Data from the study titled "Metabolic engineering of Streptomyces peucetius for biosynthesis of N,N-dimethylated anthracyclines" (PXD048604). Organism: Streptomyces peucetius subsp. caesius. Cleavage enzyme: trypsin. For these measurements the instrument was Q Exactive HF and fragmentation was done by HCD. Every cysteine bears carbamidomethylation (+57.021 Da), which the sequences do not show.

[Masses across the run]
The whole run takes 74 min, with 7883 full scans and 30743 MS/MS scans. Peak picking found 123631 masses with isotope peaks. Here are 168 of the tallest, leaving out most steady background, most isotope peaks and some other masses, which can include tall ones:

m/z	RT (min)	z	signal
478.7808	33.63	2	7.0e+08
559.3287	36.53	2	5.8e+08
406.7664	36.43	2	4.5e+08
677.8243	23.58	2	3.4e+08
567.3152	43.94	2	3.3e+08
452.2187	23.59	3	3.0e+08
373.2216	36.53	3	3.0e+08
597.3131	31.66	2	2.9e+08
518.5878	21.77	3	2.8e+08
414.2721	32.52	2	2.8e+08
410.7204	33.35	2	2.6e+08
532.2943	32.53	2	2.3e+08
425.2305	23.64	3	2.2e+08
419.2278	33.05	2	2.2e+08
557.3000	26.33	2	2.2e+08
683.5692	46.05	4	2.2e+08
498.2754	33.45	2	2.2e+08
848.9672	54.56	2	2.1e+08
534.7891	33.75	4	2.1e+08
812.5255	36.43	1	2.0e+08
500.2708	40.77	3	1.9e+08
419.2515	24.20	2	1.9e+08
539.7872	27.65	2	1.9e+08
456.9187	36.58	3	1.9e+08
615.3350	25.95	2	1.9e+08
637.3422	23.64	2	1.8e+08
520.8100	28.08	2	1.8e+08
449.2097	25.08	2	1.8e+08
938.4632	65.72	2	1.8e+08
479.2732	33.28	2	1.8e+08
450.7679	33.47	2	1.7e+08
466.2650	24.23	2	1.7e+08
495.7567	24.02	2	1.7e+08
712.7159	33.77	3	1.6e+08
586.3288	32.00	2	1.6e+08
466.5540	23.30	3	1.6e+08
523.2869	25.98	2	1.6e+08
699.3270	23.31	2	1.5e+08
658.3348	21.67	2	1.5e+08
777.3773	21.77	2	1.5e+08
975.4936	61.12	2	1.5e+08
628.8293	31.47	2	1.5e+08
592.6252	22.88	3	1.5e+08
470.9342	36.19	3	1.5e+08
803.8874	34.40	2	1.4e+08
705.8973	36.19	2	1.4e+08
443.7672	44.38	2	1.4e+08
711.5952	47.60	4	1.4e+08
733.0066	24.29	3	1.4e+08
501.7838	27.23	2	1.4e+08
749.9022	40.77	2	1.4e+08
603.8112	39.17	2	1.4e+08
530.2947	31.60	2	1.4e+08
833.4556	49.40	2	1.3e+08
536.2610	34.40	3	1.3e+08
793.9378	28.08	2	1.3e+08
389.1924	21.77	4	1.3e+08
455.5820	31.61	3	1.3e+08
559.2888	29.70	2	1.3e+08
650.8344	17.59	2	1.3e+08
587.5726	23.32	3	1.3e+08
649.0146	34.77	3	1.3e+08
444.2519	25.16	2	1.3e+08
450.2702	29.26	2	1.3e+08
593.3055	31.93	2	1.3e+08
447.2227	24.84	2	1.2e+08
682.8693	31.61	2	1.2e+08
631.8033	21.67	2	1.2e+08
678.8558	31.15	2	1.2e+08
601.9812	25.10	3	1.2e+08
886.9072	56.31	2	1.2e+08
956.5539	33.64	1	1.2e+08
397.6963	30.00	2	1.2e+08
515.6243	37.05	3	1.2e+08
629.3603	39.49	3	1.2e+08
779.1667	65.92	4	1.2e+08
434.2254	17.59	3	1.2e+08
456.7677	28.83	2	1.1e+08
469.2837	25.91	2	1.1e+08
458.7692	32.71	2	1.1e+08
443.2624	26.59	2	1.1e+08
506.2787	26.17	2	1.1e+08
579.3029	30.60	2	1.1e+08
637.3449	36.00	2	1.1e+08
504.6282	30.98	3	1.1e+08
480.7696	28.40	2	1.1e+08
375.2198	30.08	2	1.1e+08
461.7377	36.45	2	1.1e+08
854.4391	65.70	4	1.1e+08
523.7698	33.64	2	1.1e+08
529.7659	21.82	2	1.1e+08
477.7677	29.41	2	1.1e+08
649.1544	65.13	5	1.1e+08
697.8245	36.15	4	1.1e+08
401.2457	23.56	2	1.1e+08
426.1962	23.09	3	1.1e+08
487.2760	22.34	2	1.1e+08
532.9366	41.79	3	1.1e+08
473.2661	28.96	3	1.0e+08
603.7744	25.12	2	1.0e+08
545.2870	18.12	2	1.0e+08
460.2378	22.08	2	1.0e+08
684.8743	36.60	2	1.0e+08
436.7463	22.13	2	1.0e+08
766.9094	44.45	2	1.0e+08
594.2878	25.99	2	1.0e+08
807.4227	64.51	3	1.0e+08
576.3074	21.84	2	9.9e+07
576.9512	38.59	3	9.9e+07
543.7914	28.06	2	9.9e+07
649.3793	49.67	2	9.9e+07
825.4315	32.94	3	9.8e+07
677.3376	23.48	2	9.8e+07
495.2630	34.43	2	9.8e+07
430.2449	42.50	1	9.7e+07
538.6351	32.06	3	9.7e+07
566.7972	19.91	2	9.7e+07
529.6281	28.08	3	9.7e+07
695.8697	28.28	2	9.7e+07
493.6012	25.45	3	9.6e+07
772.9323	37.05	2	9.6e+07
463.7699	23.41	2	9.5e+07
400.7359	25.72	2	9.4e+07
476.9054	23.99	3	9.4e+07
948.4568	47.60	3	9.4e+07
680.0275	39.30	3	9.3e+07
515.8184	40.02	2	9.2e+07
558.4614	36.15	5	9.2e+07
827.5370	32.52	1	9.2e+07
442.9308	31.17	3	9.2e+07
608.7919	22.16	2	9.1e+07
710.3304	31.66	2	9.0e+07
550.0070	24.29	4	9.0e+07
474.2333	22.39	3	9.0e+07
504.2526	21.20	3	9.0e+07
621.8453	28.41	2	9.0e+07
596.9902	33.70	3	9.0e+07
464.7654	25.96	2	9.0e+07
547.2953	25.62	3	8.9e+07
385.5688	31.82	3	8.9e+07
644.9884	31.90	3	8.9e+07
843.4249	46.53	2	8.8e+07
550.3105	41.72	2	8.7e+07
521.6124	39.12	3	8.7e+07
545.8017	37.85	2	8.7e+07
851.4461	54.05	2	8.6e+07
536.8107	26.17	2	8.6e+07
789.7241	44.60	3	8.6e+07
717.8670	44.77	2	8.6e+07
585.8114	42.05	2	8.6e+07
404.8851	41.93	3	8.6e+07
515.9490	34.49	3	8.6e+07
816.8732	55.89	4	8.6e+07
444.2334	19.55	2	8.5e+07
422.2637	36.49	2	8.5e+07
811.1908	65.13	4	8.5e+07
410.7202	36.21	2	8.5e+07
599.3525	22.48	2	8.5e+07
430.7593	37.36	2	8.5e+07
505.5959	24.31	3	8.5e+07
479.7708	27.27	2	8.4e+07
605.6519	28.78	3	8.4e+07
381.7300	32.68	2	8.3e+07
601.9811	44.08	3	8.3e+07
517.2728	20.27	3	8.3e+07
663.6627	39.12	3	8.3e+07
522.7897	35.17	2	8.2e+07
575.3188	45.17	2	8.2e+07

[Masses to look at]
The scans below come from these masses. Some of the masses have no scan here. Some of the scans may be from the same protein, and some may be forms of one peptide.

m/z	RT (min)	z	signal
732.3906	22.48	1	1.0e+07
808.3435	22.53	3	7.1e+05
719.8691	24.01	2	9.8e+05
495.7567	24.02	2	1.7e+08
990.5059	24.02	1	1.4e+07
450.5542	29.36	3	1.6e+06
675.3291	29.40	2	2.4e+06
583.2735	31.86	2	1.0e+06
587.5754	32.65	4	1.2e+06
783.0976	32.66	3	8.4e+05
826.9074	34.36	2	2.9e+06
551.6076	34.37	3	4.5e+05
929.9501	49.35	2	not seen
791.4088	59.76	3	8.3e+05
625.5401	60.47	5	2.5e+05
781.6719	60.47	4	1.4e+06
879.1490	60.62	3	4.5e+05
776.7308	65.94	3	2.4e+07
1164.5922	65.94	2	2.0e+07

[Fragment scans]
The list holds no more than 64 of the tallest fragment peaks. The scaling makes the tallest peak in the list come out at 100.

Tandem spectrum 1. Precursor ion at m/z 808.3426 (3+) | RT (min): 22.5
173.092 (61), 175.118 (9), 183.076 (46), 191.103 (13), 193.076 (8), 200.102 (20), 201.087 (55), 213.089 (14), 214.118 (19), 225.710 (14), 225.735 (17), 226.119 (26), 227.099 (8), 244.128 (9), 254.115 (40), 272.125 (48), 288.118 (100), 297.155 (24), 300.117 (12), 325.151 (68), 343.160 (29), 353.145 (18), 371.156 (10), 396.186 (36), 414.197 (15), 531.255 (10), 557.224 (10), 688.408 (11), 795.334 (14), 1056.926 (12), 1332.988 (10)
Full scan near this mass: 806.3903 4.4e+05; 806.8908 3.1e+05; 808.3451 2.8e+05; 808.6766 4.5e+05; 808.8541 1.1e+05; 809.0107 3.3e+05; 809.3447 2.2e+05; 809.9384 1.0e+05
Hits: none found

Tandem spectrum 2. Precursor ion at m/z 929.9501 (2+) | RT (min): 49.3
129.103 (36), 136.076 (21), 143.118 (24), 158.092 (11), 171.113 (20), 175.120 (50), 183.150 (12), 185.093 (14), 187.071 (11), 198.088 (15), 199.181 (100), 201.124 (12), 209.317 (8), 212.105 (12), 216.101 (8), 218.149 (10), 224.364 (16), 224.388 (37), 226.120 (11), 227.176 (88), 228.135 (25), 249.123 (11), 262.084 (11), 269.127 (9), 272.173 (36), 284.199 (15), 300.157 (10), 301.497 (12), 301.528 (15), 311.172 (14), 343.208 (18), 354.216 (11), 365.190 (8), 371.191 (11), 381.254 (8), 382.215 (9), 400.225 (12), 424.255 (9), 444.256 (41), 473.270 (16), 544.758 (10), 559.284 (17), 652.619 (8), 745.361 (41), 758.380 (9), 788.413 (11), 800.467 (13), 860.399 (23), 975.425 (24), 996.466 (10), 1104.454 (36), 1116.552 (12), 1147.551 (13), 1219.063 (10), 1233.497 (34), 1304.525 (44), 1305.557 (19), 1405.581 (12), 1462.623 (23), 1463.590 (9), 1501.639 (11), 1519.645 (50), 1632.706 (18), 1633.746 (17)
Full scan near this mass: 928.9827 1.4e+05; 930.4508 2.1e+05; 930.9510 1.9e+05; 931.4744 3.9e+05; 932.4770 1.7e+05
Hits:
#1 LLLGGTAEEDDWDTAPR | firm
Protein: D-amino-acid oxidase (OGH68_32730, A0ABY6IIM7)
Ions assigned: 143.12 [LG-CO internal], 158.09 [y_1-NH3], 171.11 [LG internal], 175.12 [y_1], 199.18 [a_2], 227.18 [b_2], 228.14 [LGG internal], 272.17 [y_2], 284.20 [LLG internal], 343.21 [y_3], 444.26 [y_4], 559.28 [y_5], 745.36 [y_6], 860.40 [y_7], 975.43 [y_8], 1104.45 [y_9], 1233.50 [y_10], 1304.53 [y_11], 1405.58 [y_12], 1462.62 [y_13], 1501.64 [y_14-H2O], 1519.65 [y_14], 1632.71 [y_15]

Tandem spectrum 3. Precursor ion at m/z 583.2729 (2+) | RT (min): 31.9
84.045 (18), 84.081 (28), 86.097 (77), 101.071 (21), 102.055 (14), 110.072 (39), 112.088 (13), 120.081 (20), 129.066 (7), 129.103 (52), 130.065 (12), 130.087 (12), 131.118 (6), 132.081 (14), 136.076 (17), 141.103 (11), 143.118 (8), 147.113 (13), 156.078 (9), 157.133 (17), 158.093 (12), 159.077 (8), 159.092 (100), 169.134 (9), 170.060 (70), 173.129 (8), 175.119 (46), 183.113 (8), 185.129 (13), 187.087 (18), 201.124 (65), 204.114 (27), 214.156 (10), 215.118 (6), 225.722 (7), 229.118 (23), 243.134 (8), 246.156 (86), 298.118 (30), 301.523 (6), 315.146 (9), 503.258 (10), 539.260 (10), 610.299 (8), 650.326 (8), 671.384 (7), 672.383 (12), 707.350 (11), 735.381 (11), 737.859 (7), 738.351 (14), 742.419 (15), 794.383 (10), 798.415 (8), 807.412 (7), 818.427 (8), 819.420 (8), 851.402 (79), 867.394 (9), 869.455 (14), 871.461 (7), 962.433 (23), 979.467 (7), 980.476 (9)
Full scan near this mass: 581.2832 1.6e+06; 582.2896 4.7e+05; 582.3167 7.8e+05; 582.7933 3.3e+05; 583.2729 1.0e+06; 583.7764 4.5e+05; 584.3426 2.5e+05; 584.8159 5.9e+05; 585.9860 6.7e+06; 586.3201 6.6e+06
Hits:
#1 WQGSGFAADAR | firm
Ions assigned: 84.05 [immonium Q-NH3], 101.07 [immonium Q], 112.09 [immonium R-NH3], 120.08 [immonium F], 158.09 [y_1-NH3], 159.09 [immonium W], 175.12 [y_1], 246.16 [y_2], 298.12 [b_2-NH3], 315.15 [b_2], 503.26 [y_5], 650.33 [y_6], 707.35 [y_7], 794.38 [y_8], 851.40 [y_9], 962.43 [y_10-NH3], 979.47 [y_10]

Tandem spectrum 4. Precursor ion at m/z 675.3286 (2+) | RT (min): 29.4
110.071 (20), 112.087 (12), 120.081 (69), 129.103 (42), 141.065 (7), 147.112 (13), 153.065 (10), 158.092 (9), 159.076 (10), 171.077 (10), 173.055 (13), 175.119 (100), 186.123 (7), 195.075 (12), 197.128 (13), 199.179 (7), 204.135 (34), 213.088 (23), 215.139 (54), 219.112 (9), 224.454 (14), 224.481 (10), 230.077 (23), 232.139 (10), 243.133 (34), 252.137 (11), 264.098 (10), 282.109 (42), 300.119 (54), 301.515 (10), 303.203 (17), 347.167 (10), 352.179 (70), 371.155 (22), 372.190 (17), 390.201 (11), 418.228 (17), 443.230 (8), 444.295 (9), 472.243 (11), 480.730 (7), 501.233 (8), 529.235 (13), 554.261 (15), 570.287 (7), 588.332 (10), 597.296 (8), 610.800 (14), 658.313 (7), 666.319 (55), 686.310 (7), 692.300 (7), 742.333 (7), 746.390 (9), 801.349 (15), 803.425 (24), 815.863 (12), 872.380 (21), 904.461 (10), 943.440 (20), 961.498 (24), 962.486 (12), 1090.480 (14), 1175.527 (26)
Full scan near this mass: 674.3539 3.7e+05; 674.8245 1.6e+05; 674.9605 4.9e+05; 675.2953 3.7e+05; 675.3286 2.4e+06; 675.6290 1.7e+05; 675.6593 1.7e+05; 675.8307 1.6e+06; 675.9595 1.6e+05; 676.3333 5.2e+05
Hits:
#1 [+42.0106]-STSAGTGASGIDVGK | good
Ions assigned: 129.10 [y_1-H2O], 147.11 [y_1], 186.12 [y_2-H2O], 204.14 [y_2], 213.09 [b_2-H2O], 300.12 [b_3-H2O], 303.20 [y_3], 371.16 [b_4-H2O], 418.23 [y_4], 472.24 [y_11-H2O^2], 529.24 [b_6-H2O], 588.33 [y_6], 610.80 [y_14^2], 666.32 [prec-H2O^2], 746.39 [y_8], 801.35 [b_10-H2O], 803.43 [y_9], 904.46 [y_10], 961.50 [y_11]

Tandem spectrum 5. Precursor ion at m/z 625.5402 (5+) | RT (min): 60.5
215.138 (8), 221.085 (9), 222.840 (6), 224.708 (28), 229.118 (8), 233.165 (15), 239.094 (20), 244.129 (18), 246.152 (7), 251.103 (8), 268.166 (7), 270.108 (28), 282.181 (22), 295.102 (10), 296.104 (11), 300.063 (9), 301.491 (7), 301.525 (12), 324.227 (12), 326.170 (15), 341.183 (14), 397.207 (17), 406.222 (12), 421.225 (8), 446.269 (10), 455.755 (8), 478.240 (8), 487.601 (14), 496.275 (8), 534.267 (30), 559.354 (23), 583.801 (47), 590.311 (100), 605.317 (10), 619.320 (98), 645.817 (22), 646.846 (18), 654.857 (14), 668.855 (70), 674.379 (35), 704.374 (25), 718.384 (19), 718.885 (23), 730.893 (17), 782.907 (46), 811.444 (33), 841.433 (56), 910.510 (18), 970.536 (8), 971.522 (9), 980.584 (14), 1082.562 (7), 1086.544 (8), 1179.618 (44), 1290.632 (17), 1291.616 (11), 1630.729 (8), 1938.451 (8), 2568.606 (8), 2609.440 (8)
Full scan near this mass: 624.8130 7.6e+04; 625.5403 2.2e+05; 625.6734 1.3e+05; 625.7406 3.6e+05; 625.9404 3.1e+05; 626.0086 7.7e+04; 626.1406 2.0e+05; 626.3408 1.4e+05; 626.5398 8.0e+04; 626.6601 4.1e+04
Hits:
#1 DRFTALHPEVAVVEVPALPGDVHDLTGLR | firm
Ions assigned: 215.14 [LT internal], 229.12 [EV internal], 268.17 [VPA internal], 270.11 [PGD internal], 282.18 [PAL internal], 326.17 [PEV internal], 397.21 [PEVA internal], 406.22 [y_7^2], 421.23 [b_7^2], 446.27 [y_4], 455.76 [y_8^2], 487.60 [y_14^3], 496.28 [PEVAV internal], 534.27 [b_9^2], 559.35 [y_5], 583.80 [b_10^2], 590.31 [y_11^2], 619.32 [b_11^2], 646.85 [y_12^2], 668.86 [b_12^2], 674.38 [y_6], 704.37 [b_6], 718.38 [b_13^2], 718.89 [b_13^2 iso1], 730.89 [y_14^2], 782.91 [b_14^2], 811.44 [y_7], 841.43 [b_7], 910.51 [y_8], 970.54 [y_19-H2O^2], 1082.56 [y_10], 1179.62 [y_11]

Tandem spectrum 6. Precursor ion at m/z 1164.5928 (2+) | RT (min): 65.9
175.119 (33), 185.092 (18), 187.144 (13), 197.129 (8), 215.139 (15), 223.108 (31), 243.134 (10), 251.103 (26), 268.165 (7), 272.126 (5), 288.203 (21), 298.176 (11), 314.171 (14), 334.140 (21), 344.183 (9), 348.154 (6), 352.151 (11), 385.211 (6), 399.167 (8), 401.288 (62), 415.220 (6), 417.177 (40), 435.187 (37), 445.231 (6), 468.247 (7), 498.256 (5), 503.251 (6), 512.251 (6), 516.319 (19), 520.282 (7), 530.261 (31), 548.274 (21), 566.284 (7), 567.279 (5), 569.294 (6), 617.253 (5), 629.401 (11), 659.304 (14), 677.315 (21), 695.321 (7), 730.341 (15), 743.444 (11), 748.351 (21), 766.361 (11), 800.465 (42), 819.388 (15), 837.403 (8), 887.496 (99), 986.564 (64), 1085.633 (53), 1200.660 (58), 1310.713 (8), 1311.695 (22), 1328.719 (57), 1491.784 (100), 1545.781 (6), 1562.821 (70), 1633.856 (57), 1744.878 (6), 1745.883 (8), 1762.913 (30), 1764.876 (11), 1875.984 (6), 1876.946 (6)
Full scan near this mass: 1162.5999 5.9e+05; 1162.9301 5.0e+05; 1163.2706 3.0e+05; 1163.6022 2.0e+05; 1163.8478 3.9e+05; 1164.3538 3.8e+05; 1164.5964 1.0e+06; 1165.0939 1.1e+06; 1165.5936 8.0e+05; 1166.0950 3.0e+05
Hits:
#1 SYTTLEAAYQDVVSGNLDIIR | firm
Ions assigned: 175.12 [y_1], 187.14 [TL-CO internal], 197.13 [TL-H2O internal], 215.14 [TL internal], 223.11 [a_2], 243.13 [LE internal], 251.10 [b_2], 272.13 [EAA internal], 288.20 [y_2], 314.17 [LEA internal], 334.14 [b_3-H2O], 344.18 [TLE internal], 352.15 [b_3], 385.21 [LEAA internal], 401.29 [y_3], 415.22 [TLEA internal], 435.19 [b_4-H2O], 445.23 [TTLE internal], 516.32 [y_4], 548.27 [b_5-H2O], 566.28 [b_5], 629.40 [y_5], 677.32 [b_6-H2O], 695.32 [b_6], 743.44 [y_6], 748.35 [b_7-H2O], 766.36 [b_7], 800.47 [y_7], 819.39 [b_8-H2O], 837.40 [b_8], 887.50 [y_8], 986.56 [y_9], 1085.63 [y_10], 1200.66 [y_11], 1310.71 [y_12-H2O], 1311.70 [y_12-NH3], 1328.72 [y_12], 1491.78 [y_13], 1545.78 [y_14-NH3], 1562.82 [y_14], 1633.86 [y_15], 1744.88 [y_16-H2O], 1745.88 [y_16-NH3], 1762.91 [y_16], 1875.98 [y_17]

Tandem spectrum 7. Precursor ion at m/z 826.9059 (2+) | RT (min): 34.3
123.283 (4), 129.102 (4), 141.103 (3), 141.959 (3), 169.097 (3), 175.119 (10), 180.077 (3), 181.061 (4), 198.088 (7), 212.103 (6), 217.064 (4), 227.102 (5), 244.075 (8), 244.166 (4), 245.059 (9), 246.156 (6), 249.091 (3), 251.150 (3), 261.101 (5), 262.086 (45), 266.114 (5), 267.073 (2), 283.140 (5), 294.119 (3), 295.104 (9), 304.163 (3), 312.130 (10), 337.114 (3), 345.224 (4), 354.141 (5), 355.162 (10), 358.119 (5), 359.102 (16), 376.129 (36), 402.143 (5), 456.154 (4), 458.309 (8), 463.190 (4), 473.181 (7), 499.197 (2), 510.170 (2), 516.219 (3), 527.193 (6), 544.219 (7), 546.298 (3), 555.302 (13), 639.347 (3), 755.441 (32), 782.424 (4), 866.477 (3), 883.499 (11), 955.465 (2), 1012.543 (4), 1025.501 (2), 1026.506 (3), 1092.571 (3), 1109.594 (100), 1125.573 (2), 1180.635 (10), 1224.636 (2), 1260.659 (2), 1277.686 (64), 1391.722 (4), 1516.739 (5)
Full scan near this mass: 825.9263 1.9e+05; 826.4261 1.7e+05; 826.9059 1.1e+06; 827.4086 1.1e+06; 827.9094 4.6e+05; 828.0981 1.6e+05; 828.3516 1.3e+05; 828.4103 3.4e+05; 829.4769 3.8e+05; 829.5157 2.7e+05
Hits:
#1 M[+15.9949]NNPAPEQPAELVAR | firm
Ions assigned: 141.10 [PA-CO internal], 169.10 [PA internal], 175.12 [y_1], 198.09 [b_2-CH4SO], 212.10 [NP internal], 227.10 [PE internal], 244.08 [b_2-H2O], 245.06 [b_2-NH3], 246.16 [y_2], 262.09 [b_2], 283.14 [NPA internal], 312.13 [b_3-CH4SO], 345.22 [y_3], 355.16 [PEQ internal], 358.12 [b_3-H2O], 359.10 [b_3-NH3], 376.13 [b_3], 456.15 [b_4-NH3], 458.31 [y_4], 473.18 [b_4], 516.22 [a_5], 527.19 [b_5-NH3], 544.22 [b_5], 546.30 [y_10-H2O^2], 555.30 [y_10^2], 639.35 [y_12^2], 755.44 [y_7], 866.48 [y_8-NH3], 883.50 [y_8], 1012.54 [y_9], 1092.57 [y_10-NH3], 1109.59 [y_10], 1180.64 [y_11], 1260.66 [y_12-NH3], 1277.69 [y_12], 1391.72 [y_13]

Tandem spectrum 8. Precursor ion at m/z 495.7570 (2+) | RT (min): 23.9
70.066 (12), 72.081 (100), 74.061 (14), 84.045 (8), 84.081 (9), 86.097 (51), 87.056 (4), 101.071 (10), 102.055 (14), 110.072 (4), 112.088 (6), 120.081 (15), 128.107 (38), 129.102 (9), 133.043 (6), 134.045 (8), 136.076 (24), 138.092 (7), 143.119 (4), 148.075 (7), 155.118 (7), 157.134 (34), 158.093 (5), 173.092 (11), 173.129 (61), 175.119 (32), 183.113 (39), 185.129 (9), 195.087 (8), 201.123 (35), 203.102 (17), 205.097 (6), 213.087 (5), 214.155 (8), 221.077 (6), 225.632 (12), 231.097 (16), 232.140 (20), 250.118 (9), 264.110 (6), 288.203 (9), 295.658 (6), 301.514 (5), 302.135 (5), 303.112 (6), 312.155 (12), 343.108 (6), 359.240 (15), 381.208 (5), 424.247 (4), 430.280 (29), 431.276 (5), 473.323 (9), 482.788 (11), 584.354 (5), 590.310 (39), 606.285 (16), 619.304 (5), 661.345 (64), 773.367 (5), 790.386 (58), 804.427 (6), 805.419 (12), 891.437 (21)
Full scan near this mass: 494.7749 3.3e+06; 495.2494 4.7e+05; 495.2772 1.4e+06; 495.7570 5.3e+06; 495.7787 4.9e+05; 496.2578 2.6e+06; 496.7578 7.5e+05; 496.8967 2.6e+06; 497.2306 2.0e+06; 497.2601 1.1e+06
Hits:
#1 VTEACAALR | firm
Ions assigned: 72.08 [immonium V], 74.06 [immonium T], 84.05 [immonium E-H2O], 86.10 [immonium L/I], 102.06 [immonium E], 112.09 [immonium R-NH3], 133.04 [immonium C(cam)], 157.13 [AL-CO internal], 158.09 [y_1-NH3], 173.13 [a_2], 175.12 [y_1], 183.11 [b_2-H2O], 185.13 [AL internal], 201.12 [b_2], 203.10 [TE-CO internal], 213.09 [TE-H2O internal], 231.10 [TE internal], 288.20 [y_2], 295.66 [y_5^2], 302.14 [TEA internal], 303.11 [ACA internal], 312.16 [b_3-H2O], 359.24 [y_3], 430.28 [y_4], 590.31 [y_5], 661.35 [y_6], 773.37 [y_7-NH3], 790.39 [y_7], 891.44 [y_8]

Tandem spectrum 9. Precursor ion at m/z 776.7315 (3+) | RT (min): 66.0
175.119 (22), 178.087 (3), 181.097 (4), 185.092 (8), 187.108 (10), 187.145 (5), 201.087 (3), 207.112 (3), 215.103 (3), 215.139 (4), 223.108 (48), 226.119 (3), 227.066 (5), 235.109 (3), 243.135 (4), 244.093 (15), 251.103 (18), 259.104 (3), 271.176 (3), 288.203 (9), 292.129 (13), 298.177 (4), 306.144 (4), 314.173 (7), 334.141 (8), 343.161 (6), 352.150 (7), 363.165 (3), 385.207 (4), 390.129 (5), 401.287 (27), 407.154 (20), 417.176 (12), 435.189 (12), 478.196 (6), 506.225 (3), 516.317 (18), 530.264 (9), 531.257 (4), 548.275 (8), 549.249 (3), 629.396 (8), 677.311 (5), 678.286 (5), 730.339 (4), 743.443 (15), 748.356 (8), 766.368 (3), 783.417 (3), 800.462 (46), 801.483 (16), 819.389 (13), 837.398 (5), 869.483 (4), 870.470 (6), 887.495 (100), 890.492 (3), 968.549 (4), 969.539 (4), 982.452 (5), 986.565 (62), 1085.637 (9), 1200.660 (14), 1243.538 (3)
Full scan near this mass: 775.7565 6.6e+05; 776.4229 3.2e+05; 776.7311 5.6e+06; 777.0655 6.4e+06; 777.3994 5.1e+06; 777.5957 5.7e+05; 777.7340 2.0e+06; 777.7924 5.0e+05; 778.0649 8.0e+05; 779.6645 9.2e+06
Same neutral mass as scan 6, in a different charge state and at about the same time. The peaks in common include that scan's y_4, y_5, y_6, y_7, y_8, y_9, y_10 and y_11.
Hits:
#1 SYTTLEAAYQDVVSGNLDIIR | firm
Ions assigned: 175.12 [y_1], 187.11 [VS internal], 187.15 [TL-CO internal], 201.09 [EA internal], 207.11 [AY-CO internal], 215.10 [DV internal], 215.14 [TL internal], 223.11 [a_2], 235.11 [AY internal], 243.14 [LE internal], 244.09 [QD internal], 251.10 [b_2], 259.10 [SGN internal], 271.18 [y_2-NH3], 288.20 [y_2], 292.13 [YQ internal], 306.14 [AAY internal], 314.17 [LEA internal], 334.14 [b_3-H2O], 343.16 [QDV internal], 352.15 [b_3], 363.17 [AYQ internal], 385.21 [LEAA internal], 401.29 [y_3], 407.15 [YQD internal], 435.19 [b_4-H2O], 478.20 [AYQD internal], 506.23 [YQDV internal], 516.32 [y_4], 548.28 [b_5-H2O], 629.40 [y_5], 677.31 [b_6-H2O], 743.44 [y_6], 748.36 [b_7-H2O], 766.37 [b_7], 800.46 [y_7], 819.39 [b_8-H2O], 837.40 [b_8], 869.48 [y_8-H2O], 870.47 [y_8-NH3], 887.50 [y_8], 968.55 [y_9-H2O], 969.54 [y_9-NH3], 982.45 [b_9-H2O], 986.57 [y_9], 1085.64 [y_10], 1200.66 [y_11], 1243.54 [b_11]

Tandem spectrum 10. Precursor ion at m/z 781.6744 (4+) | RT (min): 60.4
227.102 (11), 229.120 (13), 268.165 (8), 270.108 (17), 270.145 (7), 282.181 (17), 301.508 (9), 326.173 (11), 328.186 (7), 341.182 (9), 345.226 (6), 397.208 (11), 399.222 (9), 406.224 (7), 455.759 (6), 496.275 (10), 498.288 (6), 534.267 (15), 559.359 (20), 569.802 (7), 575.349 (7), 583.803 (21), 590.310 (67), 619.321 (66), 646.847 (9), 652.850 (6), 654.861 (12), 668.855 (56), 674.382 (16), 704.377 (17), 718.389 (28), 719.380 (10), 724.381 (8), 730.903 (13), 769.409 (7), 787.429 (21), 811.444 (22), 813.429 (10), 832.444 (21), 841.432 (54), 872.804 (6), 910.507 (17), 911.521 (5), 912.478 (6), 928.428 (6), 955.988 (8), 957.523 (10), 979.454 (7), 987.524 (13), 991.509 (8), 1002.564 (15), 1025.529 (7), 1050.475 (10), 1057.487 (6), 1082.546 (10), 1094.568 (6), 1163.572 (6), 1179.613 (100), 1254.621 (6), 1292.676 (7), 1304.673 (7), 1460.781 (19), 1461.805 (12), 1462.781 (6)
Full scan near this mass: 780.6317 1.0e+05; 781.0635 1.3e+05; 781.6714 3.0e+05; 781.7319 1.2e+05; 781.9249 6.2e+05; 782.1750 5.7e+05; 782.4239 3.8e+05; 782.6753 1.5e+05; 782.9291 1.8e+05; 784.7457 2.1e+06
The same neutral mass as scan 5, in a different charge state and at about the same time. Recurring here: scan 5's y_7^2, y_8, y_8^2, y_10, y_11, y_11^2, y_12^2 and y_14^2.
Hits:
#1 DRFTALHPEVAVVEVPALPGDVHDLTGLR | firm
Ions assigned: 227.10 [PE internal], 229.12 [EV internal], 268.17 [VPA internal], 270.11 [PGD internal], 282.18 [PAL internal], 326.17 [PEV internal], 328.19 [VVE internal], 345.23 [y_3], 397.21 [PEVA internal], 399.22 [EVAV internal], 406.22 [y_7^2], 455.76 [y_8^2], 496.28 [PEVAV internal], 534.27 [b_9^2], 559.36 [y_5], 583.80 [b_10^2], 590.31 [y_11^2], 619.32 [b_11^2], 646.85 [y_12^2], 668.86 [b_12^2], 674.38 [y_6], 704.38 [b_6], 718.39 [b_13^2], 730.90 [y_14^2], 811.44 [y_7], 832.44 [b_15^2], 841.43 [b_7], 910.51 [y_8], 1025.53 [y_9], 1082.55 [y_10], 1179.61 [y_11], 1460.78 [y_14]

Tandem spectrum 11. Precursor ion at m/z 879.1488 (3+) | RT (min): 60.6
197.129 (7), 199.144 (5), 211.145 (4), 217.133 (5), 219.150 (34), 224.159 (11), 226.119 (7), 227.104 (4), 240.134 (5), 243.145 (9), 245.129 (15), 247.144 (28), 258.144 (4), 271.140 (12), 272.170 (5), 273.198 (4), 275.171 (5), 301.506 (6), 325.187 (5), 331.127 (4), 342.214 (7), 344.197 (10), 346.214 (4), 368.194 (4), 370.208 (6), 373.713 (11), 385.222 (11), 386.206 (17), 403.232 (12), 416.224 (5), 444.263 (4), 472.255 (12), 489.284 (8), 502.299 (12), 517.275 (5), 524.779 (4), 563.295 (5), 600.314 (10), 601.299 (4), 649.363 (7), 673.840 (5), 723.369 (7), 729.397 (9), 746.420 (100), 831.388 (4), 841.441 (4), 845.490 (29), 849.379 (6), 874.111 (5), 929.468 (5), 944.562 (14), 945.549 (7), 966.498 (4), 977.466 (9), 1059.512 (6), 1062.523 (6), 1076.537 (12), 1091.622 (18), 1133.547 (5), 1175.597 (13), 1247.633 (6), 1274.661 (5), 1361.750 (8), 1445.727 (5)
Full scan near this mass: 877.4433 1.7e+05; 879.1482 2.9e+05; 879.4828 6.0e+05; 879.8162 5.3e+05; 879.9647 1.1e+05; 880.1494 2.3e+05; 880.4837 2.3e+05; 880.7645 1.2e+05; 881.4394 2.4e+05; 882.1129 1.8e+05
Hits:
#1 VFTDNSGQKVVVGGGVFVVPFVQQK | firm
Ions assigned: 197.13 [VP internal], 199.14 [VV internal], 217.13 [PF-CO internal], 219.15 [a_2], 245.13 [PF internal], 247.14 [b_2], 258.14 [y_2-NH3], 271.14 [VGGG internal], 275.17 [y_2], 325.19 [y_5^2], 331.13 [TDN internal], 344.20 [VPF internal], 346.21 [VFV internal], 373.71 [y_6^2], 385.22 [y_3-H2O], 386.21 [y_3-NH3], 403.23 [y_3], 472.26 [PFVQ internal], 502.30 [y_4], 600.31 [PFVQQ internal], 649.36 [y_5], 723.37 [b_15^2], 729.40 [y_6-NH3], 746.42 [y_6], 845.49 [y_7], 849.38 [b_8], 944.56 [y_8], 977.47 [b_9], 1059.51 [b_10-NH3], 1076.54 [b_10], 1091.62 [y_9], 1175.60 [b_11], 1274.66 [b_12], 1361.75 [y_13], 1445.73 [b_15]

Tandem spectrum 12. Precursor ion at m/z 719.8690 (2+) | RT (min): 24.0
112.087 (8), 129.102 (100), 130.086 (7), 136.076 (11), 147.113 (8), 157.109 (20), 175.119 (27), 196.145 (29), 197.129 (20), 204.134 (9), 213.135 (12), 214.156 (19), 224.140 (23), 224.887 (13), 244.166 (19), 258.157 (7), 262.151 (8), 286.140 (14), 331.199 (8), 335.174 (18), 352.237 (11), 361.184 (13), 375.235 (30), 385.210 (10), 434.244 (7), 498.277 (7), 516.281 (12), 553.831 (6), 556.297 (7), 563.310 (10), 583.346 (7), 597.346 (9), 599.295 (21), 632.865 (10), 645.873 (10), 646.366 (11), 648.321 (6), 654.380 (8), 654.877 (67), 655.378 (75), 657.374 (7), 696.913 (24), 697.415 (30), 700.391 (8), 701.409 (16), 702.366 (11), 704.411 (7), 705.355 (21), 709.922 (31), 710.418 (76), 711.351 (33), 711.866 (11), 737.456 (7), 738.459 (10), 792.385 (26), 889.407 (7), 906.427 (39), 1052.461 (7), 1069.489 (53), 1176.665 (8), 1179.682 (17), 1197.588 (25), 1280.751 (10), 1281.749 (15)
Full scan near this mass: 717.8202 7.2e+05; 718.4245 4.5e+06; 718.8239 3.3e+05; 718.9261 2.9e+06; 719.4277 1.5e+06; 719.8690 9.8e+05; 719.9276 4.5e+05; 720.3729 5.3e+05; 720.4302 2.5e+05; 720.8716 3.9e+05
Hits:
#1 QLKYNSGGTDLSR | firm
Protein: DUF3073 domain-containing protein (OGH68_17455, A0ABY6I7X5)
Ions assigned: 112.09 [immonium R-NH3], 136.08 [immonium Y], 157.11 [y_1-H2O], 175.12 [y_1], 214.16 [a_2], 224.14 [b_2-H2O], 262.15 [y_2], 352.24 [b_3-H2O], 375.24 [y_3], 516.28 [b_4-NH3], 599.30 [y_11^2], 705.36 [y_7], 711.35 [prec-NH3^2], 792.39 [y_8], 889.41 [y_9-NH3], 906.43 [y_9], 1052.46 [y_10-NH3], 1069.49 [y_10], 1197.59 [y_11]

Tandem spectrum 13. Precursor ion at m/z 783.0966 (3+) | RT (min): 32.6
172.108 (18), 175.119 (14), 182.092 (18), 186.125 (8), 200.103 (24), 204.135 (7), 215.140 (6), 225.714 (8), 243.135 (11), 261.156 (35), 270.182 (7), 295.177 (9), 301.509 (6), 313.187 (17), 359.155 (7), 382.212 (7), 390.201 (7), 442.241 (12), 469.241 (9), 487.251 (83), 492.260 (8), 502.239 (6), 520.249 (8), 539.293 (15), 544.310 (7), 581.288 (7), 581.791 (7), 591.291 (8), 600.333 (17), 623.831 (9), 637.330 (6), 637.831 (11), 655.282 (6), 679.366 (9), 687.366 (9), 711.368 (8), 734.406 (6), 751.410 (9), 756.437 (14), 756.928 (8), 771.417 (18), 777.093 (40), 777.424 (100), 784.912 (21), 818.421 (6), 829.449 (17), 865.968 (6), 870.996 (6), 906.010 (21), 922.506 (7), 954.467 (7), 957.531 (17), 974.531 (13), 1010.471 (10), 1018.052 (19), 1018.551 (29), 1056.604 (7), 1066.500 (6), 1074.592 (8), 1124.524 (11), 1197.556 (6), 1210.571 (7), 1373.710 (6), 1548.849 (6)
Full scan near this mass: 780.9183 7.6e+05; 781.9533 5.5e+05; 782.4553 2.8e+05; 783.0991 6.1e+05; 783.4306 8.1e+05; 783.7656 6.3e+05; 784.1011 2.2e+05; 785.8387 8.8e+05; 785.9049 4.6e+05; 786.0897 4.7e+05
Hits:
#1 QAISHAIDREGIVKTQLPEGGK | firm
Ions assigned: 172.11 [a_2], 182.09 [b_2-H2O], 186.13 [y_2-H2O], 200.10 [b_2], 204.14 [y_2], 261.16 [y_3], 270.18 [GIV internal], 295.18 [b_3-H2O], 313.19 [b_3], 382.21 [b_4-H2O], 390.20 [y_4], 469.24 [y_5-H2O], 487.25 [y_5], 520.25 [b_5-NH3], 581.29 [b_11-NH3^2], 581.79 [b_11-NH3^2 iso1], 591.29 [b_6-NH3], 600.33 [y_6], 637.33 [b_12-H2O^2], 637.83 [b_12-NH3^2], 687.37 [b_13-NH3^2], 711.37 [y_7-NH3], 751.41 [b_14-NH3^2], 756.44 [y_14^2], 777.09 [prec-H2O^3], 777.42 [prec-NH3^3], 818.42 [b_8-H2O], 829.45 [y_8], 865.97 [b_16-NH3^2], 906.01 [y_17^2], 922.51 [b_17-NH3^2], 957.53 [y_9], 974.53 [y_18^2], 1018.05 [y_19^2], 1018.55 [y_19^2 iso1], 1056.60 [y_10], 1074.59 [y_20^2], 1373.71 [b_13-NH3]

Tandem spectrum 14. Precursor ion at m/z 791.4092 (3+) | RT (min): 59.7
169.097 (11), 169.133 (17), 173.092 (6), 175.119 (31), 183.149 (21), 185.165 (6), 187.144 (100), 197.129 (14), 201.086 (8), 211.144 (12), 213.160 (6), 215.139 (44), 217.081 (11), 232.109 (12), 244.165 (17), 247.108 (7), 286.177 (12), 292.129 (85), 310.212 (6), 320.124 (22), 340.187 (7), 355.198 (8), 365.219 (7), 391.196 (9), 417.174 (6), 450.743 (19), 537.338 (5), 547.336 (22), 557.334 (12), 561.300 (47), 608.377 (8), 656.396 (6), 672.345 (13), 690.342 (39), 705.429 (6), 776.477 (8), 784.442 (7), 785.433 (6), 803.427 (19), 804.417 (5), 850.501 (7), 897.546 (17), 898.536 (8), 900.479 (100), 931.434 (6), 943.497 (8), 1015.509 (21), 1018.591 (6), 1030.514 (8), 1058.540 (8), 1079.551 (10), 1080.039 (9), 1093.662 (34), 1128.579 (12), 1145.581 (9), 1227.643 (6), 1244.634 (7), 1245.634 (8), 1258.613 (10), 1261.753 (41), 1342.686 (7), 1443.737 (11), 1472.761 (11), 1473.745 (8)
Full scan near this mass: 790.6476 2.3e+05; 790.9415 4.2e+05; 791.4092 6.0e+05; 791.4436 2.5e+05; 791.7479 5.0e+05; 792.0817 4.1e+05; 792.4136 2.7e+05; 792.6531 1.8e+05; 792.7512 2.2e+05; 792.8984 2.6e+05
Hits:
#1 TLAEDTGLKTDVLDPLEGITDR | good
Ions assigned: 173.09 [AE-CO internal], 175.12 [y_1], 183.15 [PL-CO internal], 185.17 [VL-CO internal], 187.14 [a_2], 197.13 [b_2-H2O], 201.09 [AE internal], 211.14 [PL internal], 213.16 [VL internal], 215.14 [b_2], 217.08 [DT internal], 286.18 [b_3], 340.19 [PLE internal], 391.20 [y_3], 450.74 [y_8^2], 561.30 [y_5], 690.34 [y_6], 803.43 [y_7], 900.48 [y_8], 1015.51 [y_9], 1079.55 [y_20^2], 1145.58 [b_11], 1244.63 [b_12], 1245.63 [b_12 iso1], 1342.69 [y_12], 1443.74 [y_13], 1472.76 [b_14]

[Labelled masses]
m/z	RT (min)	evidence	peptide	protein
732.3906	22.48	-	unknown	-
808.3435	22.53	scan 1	unknown	-
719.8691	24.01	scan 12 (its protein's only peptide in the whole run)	QLKYNSGGTDLSR	DUF3073 domain-containing protein (A0ABY6I7X5) (rests on one peptide)
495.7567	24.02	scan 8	VTEACAALR	-
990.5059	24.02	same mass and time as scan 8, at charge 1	VTEACAALR	-
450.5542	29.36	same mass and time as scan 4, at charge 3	[+42.0106]-STSAGTGASGIDVGK	-
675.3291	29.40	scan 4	[+42.0106]-STSAGTGASGIDVGK	-
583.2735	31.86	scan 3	WQGSGFAADAR	-
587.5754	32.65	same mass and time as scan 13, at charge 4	QAISHAIDREGIVKTQLPEGGK	-
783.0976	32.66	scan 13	QAISHAIDREGIVKTQLPEGGK	-
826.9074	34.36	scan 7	M[+15.9949]NNPAPEQPAELVAR	-
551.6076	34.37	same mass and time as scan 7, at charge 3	M[+15.9949]NNPAPEQPAELVAR	-
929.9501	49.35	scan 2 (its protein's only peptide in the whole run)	LLLGGTAEEDDWDTAPR	D-amino-acid oxidase (A0ABY6IIM7) (rests on one peptide)
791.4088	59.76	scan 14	TLAEDTGLKTDVLDPLEGITDR	-
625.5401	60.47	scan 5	DRFTALHPEVAVVEVPALPGDVHDLTGLR	-
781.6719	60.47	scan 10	DRFTALHPEVAVVEVPALPGDVHDLTGLR	-
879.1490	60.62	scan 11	VFTDNSGQKVVVGGGVFVVPFVQQK	-
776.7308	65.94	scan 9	SYTTLEAAYQDVVSGNLDIIR	-
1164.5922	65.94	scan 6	SYTTLEAAYQDVVSGNLDIIR	-